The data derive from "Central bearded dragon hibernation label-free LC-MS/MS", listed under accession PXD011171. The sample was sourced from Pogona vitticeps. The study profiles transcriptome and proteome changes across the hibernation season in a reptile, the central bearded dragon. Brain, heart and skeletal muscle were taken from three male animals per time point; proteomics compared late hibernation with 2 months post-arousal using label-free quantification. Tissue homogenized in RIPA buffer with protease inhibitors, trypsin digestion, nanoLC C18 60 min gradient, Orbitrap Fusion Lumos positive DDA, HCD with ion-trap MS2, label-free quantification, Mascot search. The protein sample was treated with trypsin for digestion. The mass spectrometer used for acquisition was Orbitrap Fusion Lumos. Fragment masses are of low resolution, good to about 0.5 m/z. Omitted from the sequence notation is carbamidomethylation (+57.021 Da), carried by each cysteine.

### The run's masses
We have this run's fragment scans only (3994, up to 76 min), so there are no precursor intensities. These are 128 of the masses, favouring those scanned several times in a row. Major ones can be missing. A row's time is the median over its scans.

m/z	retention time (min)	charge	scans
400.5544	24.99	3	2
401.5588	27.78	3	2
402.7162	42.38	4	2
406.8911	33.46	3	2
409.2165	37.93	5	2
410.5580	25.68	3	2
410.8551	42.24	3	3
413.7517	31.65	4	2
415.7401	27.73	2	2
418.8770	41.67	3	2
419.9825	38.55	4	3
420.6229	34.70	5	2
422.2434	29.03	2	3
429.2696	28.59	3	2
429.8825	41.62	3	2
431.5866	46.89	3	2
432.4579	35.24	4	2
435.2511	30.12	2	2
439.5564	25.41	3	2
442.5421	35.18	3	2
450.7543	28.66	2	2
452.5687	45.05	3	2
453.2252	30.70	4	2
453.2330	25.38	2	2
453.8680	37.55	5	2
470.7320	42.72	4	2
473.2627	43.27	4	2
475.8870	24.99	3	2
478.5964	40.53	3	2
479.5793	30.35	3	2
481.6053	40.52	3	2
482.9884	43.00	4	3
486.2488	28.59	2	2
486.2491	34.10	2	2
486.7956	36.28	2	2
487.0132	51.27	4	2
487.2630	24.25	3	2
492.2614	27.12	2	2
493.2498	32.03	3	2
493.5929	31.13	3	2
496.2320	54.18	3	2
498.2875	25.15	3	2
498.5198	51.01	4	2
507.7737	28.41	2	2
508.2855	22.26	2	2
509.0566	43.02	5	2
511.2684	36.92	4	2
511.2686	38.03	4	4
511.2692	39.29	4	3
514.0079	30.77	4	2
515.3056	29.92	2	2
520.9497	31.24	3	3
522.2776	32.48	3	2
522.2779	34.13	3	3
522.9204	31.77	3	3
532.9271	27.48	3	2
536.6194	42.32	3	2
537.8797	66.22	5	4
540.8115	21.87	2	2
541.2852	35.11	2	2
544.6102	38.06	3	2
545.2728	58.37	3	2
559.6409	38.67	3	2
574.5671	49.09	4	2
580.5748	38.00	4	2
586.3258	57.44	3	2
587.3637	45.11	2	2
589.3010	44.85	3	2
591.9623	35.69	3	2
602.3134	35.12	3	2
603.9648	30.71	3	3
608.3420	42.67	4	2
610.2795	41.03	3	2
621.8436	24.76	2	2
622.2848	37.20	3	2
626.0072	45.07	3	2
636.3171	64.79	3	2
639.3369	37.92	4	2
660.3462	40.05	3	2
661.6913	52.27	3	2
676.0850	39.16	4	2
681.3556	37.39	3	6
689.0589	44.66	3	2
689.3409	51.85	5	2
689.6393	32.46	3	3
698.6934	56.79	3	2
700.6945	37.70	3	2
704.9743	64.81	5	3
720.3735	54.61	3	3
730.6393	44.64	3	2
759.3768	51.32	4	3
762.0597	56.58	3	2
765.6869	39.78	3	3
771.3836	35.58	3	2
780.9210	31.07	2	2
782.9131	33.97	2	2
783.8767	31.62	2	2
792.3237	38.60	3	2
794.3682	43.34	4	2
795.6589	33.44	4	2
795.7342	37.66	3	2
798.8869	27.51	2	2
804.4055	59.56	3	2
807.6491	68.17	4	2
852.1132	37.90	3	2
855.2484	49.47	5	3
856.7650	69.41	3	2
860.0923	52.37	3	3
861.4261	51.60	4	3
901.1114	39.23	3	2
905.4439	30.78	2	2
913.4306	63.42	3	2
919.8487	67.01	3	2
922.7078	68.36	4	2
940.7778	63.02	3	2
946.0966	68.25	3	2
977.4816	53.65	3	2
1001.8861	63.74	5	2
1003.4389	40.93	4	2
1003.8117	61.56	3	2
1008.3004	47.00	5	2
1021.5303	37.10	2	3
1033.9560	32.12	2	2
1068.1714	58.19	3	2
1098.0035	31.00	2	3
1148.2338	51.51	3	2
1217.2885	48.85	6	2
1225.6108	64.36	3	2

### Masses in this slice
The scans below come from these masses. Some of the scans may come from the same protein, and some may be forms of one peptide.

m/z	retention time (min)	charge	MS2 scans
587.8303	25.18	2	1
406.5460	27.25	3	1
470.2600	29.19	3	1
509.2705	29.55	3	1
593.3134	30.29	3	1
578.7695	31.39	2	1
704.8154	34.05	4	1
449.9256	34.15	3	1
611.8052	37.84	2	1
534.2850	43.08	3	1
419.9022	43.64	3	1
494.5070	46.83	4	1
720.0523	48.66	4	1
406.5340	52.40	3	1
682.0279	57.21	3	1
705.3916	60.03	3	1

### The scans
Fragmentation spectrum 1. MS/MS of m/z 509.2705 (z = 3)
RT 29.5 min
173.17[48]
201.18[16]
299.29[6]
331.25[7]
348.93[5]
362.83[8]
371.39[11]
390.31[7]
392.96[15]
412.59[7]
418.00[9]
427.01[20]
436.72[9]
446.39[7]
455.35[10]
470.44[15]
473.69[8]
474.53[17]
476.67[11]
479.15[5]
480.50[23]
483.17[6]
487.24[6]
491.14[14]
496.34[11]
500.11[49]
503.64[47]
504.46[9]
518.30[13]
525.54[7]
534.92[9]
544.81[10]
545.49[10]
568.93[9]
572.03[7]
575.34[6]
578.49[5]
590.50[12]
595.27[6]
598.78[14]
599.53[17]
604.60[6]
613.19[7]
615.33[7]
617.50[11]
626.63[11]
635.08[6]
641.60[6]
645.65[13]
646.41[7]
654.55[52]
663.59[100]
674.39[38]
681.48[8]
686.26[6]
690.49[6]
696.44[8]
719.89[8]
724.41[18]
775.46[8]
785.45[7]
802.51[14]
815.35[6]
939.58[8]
Top candidate: SLEKEHQGVQATAK
P(correct): 99%
From: Cytospin-B isoform X1 (SPECC1, A0ABM5ENK7)
Annotation: {"y4": 390.31, "y5 +Q": 518.30, "y6 +V": 617.50, "y7 +G": 674.39, "y8 +Q": 802.51, "y9 +H": 939.58, "y9++": 470.44, "y10++ +E": 534.92, "y11++ +K": 598.78, "y12++ +E": 663.59, "y13++ +L": 719.89, "y13+++": 480.50, "b2 +SL": 201.18, "b6": 724.41, "b6++": 362.83, "b7++ +Q": 427.01, "b8++ +G": 455.35, "b10++ +VQ": 568.93, "b11++ +A": 604.60, "b13++ +TA": 690.49, "y8-NH3": 785.45, "y8-H2O++": 392.96, "b7-H2O++": 418.00, "b8-H2O++": 446.39, "b13-H2O++": 681.48, "a2": 173.17, "a6": 696.44, "y12-H2O++ or b12++": 654.55, "p-H2O+++": 503.64}

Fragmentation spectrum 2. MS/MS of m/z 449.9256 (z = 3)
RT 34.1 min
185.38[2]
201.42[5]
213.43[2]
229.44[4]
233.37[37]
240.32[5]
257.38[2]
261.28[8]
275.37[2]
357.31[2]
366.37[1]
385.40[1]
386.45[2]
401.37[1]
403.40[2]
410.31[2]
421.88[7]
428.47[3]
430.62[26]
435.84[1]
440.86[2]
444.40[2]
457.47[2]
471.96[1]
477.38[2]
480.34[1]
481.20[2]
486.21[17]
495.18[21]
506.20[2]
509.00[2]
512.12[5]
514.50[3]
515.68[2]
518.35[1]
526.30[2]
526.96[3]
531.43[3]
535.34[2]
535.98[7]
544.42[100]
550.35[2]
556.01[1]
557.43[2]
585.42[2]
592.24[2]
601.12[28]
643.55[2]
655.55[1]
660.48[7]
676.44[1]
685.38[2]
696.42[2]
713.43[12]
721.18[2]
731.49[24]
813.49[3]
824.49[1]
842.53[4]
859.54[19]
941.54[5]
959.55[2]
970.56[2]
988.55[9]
Top candidate: FIVEKAEQQKK
P(correct): 99%
From: Prohibitin (PHB1, A0A6J0VCA7)
Annotation: {"y2 +KK": 275.37, "y4 +QQ": 531.43, "y5 +E": 660.48, "y6 +A": 731.49, "y7 +K": 859.54, "y7++": 430.62, "y8 +E": 988.55, "y8++": 495.18, "y9++ +V": 544.42, "y10++ +I": 601.12, "b2 +FI": 261.28, "y6-H2O": 713.43, "y7-NH3": 842.53, "y9-H2O++": 535.34, "a2": 233.37, "y8-H2O++ or y8-NH3++": 486.21}

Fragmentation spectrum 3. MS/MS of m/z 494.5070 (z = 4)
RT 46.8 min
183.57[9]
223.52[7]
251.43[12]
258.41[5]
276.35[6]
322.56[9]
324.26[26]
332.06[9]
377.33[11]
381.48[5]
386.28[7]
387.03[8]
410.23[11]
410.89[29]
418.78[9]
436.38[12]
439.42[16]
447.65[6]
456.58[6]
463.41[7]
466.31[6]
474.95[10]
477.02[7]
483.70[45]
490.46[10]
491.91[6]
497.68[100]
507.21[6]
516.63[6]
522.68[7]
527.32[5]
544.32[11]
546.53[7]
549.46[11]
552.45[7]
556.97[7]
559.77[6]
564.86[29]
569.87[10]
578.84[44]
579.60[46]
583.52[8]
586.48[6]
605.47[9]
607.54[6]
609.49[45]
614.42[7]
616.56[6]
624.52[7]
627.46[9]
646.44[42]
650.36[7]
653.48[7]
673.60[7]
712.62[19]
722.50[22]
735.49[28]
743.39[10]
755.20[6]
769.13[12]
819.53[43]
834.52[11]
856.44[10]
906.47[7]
Top candidate: HLKQYGEHYPLGLYEK
P(correct): 99%
From: 2-oxoisovalerate dehydrogenase subunit alpha (BCKDHA, A0ABM5ET01)
Annotation: {"y2 +EK": 276.35, "y3 +Y": 439.42, "y4 +L": 552.45, "y5 +G": 609.49, "y6 +L": 722.50, "y7 +P": 819.53, "y8++ +Y": 491.91, "y11+++ +GEH": 436.38, "b2 +HL": 251.43, "b7": 856.44, "b8++ +H": 497.68, "b8+++": 332.06, "b9++ +Y": 578.84, "b10++ +P": 627.46, "b10+++": 418.78, "b12++ +LG": 712.62, "b13++ +L": 769.13, "b9-H2O++ or y14-H2O+++": 569.87}

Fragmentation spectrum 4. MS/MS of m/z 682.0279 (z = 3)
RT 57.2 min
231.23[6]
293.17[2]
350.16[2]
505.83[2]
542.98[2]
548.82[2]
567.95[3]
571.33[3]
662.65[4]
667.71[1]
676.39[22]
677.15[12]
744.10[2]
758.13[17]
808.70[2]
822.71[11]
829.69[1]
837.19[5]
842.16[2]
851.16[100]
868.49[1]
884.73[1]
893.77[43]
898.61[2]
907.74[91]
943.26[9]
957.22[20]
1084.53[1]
Top candidate: LRRESPESEGPIYEGLVI
P(correct): 99%
From: Vacuolar protein sorting-associated protein 35 (VPS35, A0ABM5EV28)
Annotation: {"y2 +VI": 231.23, "b7": 868.49, "b9 +SE": 1084.53, "b10++ +G": 571.33, "b13++ +PIY": 758.13, "b14++ +E": 822.71, "b14+++": 548.82, "b15++ +G": 851.16, "b15+++": 567.95, "b16++ +L": 907.74, "b15-H2O++": 842.16, "b16-H2O++": 898.61, "b17++ or y17-H2O++": 957.22}

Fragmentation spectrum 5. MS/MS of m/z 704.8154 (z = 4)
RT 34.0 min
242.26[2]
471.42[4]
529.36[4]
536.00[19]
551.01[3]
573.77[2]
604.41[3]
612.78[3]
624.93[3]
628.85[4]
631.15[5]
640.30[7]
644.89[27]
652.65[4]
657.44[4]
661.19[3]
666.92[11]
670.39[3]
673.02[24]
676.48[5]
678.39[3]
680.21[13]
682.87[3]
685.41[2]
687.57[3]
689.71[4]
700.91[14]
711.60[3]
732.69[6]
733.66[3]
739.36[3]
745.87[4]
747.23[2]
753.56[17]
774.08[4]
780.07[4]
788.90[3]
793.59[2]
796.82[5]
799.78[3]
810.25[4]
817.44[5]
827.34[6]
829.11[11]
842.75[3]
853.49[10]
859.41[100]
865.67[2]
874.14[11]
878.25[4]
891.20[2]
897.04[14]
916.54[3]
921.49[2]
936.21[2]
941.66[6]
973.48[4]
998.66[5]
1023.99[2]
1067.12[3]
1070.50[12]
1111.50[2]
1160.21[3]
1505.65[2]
Top candidate: KLPCGQHNCEKPCHPGVCQPCPR
P(correct): 99%
From: NF-X1-type zinc finger protein NFXL1 isoform X1 (NFXL1, A0A6J0TA16)
Annotation: {"y4": 529.36, "y5 +Q": 657.44, "y6 +C": 817.44, "y7 +V": 916.54, "y8 +G": 973.48, "y9 +P": 1070.50, "y9++": 536.00, "y16++": 998.66, "y17++ +H": 1067.12, "y21+++": 859.41, "y22+++ +L": 897.04, "b2 +KL": 242.26, "b10++": 612.78, "b14++": 874.14, "y5-NH3": 640.30}

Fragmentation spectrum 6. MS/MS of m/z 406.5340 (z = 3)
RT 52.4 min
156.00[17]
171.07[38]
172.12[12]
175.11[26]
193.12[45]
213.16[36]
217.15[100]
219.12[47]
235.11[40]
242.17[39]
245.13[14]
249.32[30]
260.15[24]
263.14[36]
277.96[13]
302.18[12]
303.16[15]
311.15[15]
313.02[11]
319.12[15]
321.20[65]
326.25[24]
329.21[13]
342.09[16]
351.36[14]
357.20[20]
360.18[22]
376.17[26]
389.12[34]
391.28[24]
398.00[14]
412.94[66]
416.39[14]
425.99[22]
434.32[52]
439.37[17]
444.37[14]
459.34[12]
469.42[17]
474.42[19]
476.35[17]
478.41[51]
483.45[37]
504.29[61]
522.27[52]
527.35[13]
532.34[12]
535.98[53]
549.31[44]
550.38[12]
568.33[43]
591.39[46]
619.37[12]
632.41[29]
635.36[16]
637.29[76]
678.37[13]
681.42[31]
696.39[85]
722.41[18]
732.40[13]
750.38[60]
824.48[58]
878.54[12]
Top candidate: FDMKFDIKSS
P(correct): 99%
From: Sodium/potassium-transporting ATPase subunit beta (ATP1B1, A0A6J0SW05)
Annotation: {"y2 +SS": 193.12, "y3 +K": 321.20, "y4 +I": 434.32, "y5 +D": 549.31, "y6 +F": 696.39, "y7 +K": 824.48, "y7++": 412.94, "y8++ +M": 478.41, "y9++ +D": 535.98, "b2 +FD": 263.14, "b4 +MK": 522.27, "y2-H2O": 175.11, "y3-H2O": 303.16, "y5-NH3": 532.34, "y6-H2O": 678.37, "b2-H2O": 245.13, "b3-H2O": 376.17, "b5-H2O++": 326.25, "a2": 235.11, "b4-H2O or b8-H2O++": 504.29, "y5 13C": 550.38}

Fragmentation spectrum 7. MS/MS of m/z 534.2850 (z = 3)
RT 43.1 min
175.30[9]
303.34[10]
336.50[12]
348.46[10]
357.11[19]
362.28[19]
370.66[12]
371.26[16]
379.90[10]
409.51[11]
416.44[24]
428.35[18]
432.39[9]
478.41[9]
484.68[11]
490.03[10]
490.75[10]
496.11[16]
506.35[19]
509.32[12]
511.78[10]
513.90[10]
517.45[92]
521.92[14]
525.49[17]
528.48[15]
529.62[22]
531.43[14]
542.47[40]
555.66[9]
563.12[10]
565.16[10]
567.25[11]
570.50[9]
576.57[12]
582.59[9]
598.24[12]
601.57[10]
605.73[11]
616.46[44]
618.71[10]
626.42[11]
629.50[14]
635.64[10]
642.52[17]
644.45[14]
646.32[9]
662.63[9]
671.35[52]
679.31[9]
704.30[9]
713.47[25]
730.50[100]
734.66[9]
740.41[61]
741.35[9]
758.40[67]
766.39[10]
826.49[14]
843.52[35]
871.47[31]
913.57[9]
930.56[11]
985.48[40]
Top candidate: REAANESLNVTLQR
P(correct): 99%
From: MICOS complex subunit MIC25 isoform X1 (CHCHD6, A0ABM5FJR5)
Annotation: {"y1 +R": 175.30, "y2 +Q": 303.34, "y3 +L": 416.44, "y4 +T": 517.45, "y5 +V": 616.46, "y6 +N": 730.50, "y7 +L": 843.52, "y8 +S": 930.56, "b4": 428.35, "b5 +N": 542.47, "b6 +E": 671.35, "b7 +S": 758.40, "b7++": 379.90, "b8 +L": 871.47, "b9 +N": 985.48, "y6-NH3": 713.47, "b7-H2O": 740.41, "p-H2O+++": 528.48, "b7-H2O 13C": 741.35}

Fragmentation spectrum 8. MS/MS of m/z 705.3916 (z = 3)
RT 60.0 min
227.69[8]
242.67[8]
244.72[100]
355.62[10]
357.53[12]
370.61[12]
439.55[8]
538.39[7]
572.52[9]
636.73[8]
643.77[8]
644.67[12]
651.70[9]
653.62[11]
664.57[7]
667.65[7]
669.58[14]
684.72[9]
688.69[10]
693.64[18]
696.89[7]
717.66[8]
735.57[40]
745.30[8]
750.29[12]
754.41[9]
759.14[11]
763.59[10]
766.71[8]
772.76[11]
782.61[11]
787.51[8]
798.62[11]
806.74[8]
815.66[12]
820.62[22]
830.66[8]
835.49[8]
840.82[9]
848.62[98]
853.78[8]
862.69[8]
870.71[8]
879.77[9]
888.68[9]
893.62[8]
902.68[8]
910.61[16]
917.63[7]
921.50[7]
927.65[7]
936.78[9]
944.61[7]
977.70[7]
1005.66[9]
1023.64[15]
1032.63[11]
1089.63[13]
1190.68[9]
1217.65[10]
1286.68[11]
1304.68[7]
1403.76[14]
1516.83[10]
Top candidate: SRNITYLPSGQSVLLQLPQ
P(correct): 99%
From: Prohibitin (PHB1, A0A6J0VCA7)
Annotation: {"b5": 572.52, "b6 +Y": 735.57, "b7 +L": 848.62, "b9 +PS": 1032.63, "b10 +G": 1089.63, "b11 +Q": 1217.65, "b12 +S": 1304.68, "b13 +V": 1403.76, "b14 +L": 1516.83, "b14++": 759.14, "b15++ +L": 815.66, "b16++ +Q": 879.77, "b7-H2O": 830.66, "b12-H2O": 1286.68, "b15-H2O++": 806.74, "b16-H2O++": 870.71, "a8": 917.63, "b13-H2O++ or y6-H2O": 693.64}

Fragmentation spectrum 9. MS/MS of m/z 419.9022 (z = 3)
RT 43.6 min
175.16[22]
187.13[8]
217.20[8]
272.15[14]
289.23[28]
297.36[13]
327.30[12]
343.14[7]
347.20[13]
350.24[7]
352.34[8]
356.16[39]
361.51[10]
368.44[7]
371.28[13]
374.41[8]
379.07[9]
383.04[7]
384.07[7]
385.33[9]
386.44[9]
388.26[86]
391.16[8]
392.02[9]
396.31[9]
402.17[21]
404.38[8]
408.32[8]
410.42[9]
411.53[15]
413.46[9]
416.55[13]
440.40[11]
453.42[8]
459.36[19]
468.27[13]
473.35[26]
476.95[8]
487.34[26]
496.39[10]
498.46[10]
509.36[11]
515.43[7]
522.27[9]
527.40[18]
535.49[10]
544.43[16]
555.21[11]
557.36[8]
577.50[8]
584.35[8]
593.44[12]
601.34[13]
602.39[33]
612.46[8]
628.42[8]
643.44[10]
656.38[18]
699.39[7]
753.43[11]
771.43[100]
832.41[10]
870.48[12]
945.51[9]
Top candidate: GIRLSEDVVNR
P(correct): 99%
From: MICOS complex subunit MIC25 isoform X1 (CHCHD6, A0ABM5FJR5)
Annotation: {"y1 +R": 175.16, "y2 +N": 289.23, "y3 +V": 388.26, "y4 +V": 487.34, "y5 +D": 602.39, "y9++": 544.43, "b3 +GIR": 327.30, "b4 +L": 440.40, "b5 +S": 527.40, "b6 +E": 656.38, "b7 +D": 771.43, "b8 +V": 870.48, "y2-NH3": 272.15, "y3-NH3": 371.28, "b5-H2O": 509.36, "b7-H2O": 753.43}

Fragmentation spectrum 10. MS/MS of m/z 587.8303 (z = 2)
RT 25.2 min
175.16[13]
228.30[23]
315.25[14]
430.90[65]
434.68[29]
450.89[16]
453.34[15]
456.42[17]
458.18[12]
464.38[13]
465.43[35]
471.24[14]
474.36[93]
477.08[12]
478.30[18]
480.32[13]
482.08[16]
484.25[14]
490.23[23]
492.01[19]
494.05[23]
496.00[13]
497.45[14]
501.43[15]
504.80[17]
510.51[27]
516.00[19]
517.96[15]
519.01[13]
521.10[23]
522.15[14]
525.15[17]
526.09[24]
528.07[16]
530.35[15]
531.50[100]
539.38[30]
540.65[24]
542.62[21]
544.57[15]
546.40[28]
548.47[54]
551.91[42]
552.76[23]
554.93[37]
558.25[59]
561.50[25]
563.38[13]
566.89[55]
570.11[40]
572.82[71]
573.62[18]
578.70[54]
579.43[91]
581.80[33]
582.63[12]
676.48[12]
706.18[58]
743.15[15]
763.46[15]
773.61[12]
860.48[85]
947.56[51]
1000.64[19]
Top candidate: LNSPSKGSTKR
P(correct): 99%
From: MAP7 domain-containing protein 3 isoform X1 (MAP7D3, A0ABM5EVY4)
Annotation: {"y1 +R": 175.16, "y5": 548.47, "y6 +K": 676.48, "y7 +S": 763.46, "y8 +P": 860.48, "y8++": 430.90, "y9 +S": 947.56, "y9++": 474.36, "y10++ +N": 531.50, "b2 +LN": 228.30, "b3 +S": 315.25, "b10": 1000.64, "y5-H2O": 530.35, "p-H2O++": 578.70}

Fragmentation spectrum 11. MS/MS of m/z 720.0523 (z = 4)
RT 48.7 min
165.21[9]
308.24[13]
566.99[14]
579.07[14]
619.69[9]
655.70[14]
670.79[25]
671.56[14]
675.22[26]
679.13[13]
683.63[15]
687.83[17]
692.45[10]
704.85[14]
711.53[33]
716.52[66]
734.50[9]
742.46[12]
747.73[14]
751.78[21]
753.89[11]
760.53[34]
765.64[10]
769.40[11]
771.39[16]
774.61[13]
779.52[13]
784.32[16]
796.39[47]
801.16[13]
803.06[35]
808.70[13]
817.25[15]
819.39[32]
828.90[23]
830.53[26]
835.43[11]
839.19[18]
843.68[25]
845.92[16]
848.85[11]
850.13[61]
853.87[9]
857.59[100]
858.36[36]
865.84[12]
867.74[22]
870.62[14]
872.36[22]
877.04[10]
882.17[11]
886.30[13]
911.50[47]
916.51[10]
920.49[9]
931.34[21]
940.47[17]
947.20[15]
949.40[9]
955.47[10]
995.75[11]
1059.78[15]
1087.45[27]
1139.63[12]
Top candidate: FCYECGAKYPVESAKFCCECGVR
P(correct): 99%
From: Zinc finger C2HC domain-containing protein 1A (ZC2HC1A, A0ABM5GBY0)
Annotation: {"y7": 940.47, "y8 +F": 1087.45, "y12++": 751.78, "y14++ +PV": 850.13, "y16++ +KY": 995.75, "y18++ +GA": 1059.78, "y19++ +C": 1139.63, "y20+++ +E": 803.06, "y21+++ +Y": 857.59, "b2 +FC": 308.24, "b6": 817.25, "b13++": 796.39}

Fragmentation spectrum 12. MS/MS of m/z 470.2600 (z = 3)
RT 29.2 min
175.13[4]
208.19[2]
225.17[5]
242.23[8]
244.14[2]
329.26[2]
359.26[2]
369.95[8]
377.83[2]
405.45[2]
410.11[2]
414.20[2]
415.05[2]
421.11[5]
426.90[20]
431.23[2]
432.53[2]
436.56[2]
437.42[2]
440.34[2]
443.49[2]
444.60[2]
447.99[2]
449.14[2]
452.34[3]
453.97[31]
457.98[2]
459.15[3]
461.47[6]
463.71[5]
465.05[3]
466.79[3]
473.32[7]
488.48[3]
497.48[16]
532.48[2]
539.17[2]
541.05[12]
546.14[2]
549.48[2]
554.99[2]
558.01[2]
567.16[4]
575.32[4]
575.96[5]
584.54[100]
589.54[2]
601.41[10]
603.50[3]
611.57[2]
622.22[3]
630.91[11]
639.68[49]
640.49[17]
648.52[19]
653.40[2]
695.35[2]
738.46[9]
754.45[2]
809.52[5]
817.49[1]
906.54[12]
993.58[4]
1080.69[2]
Top candidate: IQSSSPAHKNLAR
P(correct): 99%
From: Zinc finger C2HC domain-containing protein 1A (ZC2HC1A, A0ABM5GBY0)
Annotation: {"y1 +R": 175.13, "y4 +NLA": 473.32, "y5 +K": 601.41, "y6 +H": 738.46, "y6++": 369.95, "y7 +A": 809.52, "y7++": 405.45, "y8 +P": 906.54, "y8++": 453.97, "y9 +S": 993.58, "y9++": 497.48, "y10++ +S": 541.05, "y11++ +S": 584.54, "y12++ +Q": 648.52, "b2 +IQ": 242.23, "y11-H2O++": 575.32, "b2-NH3": 225.17, "b7-H2O": 653.40, "y12-H2O+++ or y12-NH3+++": 426.90}

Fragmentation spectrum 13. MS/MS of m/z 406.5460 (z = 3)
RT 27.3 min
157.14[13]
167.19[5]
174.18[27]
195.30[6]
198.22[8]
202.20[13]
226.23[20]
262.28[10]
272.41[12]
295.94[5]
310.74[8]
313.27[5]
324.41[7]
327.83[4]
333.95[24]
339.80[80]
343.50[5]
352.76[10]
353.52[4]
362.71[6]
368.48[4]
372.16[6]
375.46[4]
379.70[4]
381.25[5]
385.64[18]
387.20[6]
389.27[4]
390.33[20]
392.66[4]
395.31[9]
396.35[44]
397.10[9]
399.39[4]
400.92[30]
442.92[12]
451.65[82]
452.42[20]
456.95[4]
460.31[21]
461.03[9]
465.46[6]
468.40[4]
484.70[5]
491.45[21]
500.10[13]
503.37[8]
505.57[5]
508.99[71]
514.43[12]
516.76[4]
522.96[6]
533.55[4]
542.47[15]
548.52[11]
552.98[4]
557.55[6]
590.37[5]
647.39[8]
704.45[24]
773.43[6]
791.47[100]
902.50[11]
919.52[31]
Top candidate: NSPQSGGSLKSR
P(correct): 99%
From: Zinc finger C2HC domain-containing protein 1A (ZC2HC1A, A0ABM5GBY0)
Annotation: {"y2 +SR": 262.28, "y3 +K": 390.33, "y4 +L": 503.37, "y5 +S": 590.37, "y6 +G": 647.39, "y6++": 324.41, "y7 +G": 704.45, "y7++": 352.76, "y8 +S": 791.47, "y8++": 396.35, "y9 +Q": 919.52, "y9++": 460.31, "y10++ +P": 508.99, "y10+++": 339.80, "b2 +NS": 202.20, "b5 +PQS": 514.43, "y1-H2O": 157.14, "y8-H2O": 773.43, "y9-NH3": 902.50, "a2": 174.18, "p-H2O+++": 400.92}

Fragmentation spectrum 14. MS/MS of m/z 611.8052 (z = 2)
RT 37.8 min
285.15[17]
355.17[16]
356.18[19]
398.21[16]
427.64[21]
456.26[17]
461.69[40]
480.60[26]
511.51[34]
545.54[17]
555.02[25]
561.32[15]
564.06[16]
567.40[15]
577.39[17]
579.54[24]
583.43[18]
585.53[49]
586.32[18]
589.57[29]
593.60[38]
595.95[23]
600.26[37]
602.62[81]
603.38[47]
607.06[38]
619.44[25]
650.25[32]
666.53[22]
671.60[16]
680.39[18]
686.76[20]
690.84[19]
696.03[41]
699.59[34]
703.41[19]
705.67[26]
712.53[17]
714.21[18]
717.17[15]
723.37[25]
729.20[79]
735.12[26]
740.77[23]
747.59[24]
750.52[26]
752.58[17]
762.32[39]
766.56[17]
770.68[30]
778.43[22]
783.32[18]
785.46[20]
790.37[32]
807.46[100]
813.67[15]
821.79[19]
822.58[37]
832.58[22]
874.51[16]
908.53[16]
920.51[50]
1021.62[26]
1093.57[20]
Top candidate: NSTIGMMANKR
P(correct): 99%
From: Zinc finger C2HC domain-containing protein 1A (ZC2HC1A, A0ABM5GBY0)
Annotation: {"y5": 619.44, "y6 +M": 750.52, "y7 +G": 807.46, "y8 +I": 920.51, "y9 +T": 1021.62, "y9++": 511.51, "y10++ +S": 555.02, "b3-H2O": 285.15, "b4-H2O": 398.21, "b5-NH3": 456.26, "a8": 778.43, "p-H2O++": 602.62}

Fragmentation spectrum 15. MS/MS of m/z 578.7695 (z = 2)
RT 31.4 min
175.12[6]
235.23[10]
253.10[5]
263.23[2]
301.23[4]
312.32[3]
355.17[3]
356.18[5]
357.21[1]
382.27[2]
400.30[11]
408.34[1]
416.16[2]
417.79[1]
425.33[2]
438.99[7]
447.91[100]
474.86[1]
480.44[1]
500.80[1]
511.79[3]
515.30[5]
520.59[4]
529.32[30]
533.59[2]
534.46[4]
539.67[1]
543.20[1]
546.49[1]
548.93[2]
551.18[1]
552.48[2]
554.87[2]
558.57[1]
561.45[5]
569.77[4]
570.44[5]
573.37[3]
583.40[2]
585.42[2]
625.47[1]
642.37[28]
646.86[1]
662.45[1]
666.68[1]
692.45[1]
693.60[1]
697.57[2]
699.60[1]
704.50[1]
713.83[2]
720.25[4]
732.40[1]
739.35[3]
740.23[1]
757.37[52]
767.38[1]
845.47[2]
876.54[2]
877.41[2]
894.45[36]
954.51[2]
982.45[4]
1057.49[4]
Top candidate: VYHDGCLHR
P(correct): 99%
From: PHD finger protein 24 isoform X2 (PHF24, A0ABM5FUR7)
Annotation: {"y1 +R": 175.12, "y2 +H": 312.32, "y4 +CL": 585.42, "y5 +G": 642.37, "y6 +D": 757.37, "y7 +H": 894.45, "y7++": 447.91, "y8 +Y": 1057.49, "y8++": 529.32, "b2 +VY": 263.23, "b3 +H": 400.30, "b4 +D": 515.30, "b7 +GCL": 845.47, "b8 +H": 982.45, "y6-H2O": 739.35, "y7-NH3": 877.41, "a2": 235.23, "p-H2O++": 569.77, "y6-H2O 13C": 740.23}

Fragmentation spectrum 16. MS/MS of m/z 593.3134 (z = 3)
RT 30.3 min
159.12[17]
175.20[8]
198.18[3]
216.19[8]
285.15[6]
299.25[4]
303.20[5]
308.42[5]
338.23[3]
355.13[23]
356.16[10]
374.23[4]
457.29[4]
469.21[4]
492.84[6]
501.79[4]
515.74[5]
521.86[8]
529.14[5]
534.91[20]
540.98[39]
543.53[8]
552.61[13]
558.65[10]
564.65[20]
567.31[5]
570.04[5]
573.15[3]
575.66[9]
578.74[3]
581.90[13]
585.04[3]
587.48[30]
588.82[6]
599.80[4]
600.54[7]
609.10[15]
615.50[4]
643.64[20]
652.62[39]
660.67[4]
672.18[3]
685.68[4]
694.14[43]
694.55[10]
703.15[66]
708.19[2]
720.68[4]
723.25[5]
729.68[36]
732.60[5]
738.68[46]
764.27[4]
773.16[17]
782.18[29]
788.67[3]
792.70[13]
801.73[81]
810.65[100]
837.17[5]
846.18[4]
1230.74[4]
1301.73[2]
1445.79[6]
Top candidate: no peptide assigned

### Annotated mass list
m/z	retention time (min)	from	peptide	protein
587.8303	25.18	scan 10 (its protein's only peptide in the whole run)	LNSPSKGSTKR	MAP7D3 (rests on one peptide)
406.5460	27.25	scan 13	NSPQSGGSLKSR	ZC2HC1A
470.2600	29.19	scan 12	IQSSSPAHKNLAR	ZC2HC1A
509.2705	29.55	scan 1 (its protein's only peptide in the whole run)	SLEKEHQGVQATAK	SPECC1 (rests on one peptide)
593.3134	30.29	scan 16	unknown	-
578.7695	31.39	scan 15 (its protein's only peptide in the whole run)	VYHDGCLHR	PHF24 (rests on one peptide)
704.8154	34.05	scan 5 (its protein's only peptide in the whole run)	KLPCGQHNCEKPCHPGVCQPCPR	NFXL1 (rests on one peptide)
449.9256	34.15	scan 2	FIVEKAEQQKK	PHB1
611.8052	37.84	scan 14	NSTIGMMANKR	ZC2HC1A
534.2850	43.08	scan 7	REAANESLNVTLQR	CHCHD6
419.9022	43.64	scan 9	GIRLSEDVVNR	CHCHD6
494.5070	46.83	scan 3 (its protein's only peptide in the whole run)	HLKQYGEHYPLGLYEK	BCKDHA (rests on one peptide)
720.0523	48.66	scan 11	FCYECGAKYPVESAKFCCECGVR	ZC2HC1A
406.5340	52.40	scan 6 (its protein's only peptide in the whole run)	FDMKFDIKSS	ATP1B1 (rests on one peptide)
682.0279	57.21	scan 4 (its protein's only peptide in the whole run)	LRRESPESEGPIYEGLVI	VPS35 (rests on one peptide)
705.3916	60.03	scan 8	SRNITYLPSGQSVLLQLPQ	PHB1

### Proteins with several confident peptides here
- Scans 2 and 8: 2 peptides of Prohibitin (PHB1, A0A6J0VCA7). These scans cover residues 198-208 and 254-272 of its 272 residues.
- Scans 7 and 9: 2 peptides of MICOS complex subunit MIC25 isoform X1 (CHCHD6, A0ABM5FJR5). These scans cover residues 72-82 and 159-172 of its 332 residues.
- Scans 11, 12, 13 and 14: 4 peptides of Zinc finger C2HC domain-containing protein 1A (ZC2HC1A, A0ABM5GBY0). These scans cover residues 210-234, 244-254 and 296-318 of its 322 residues.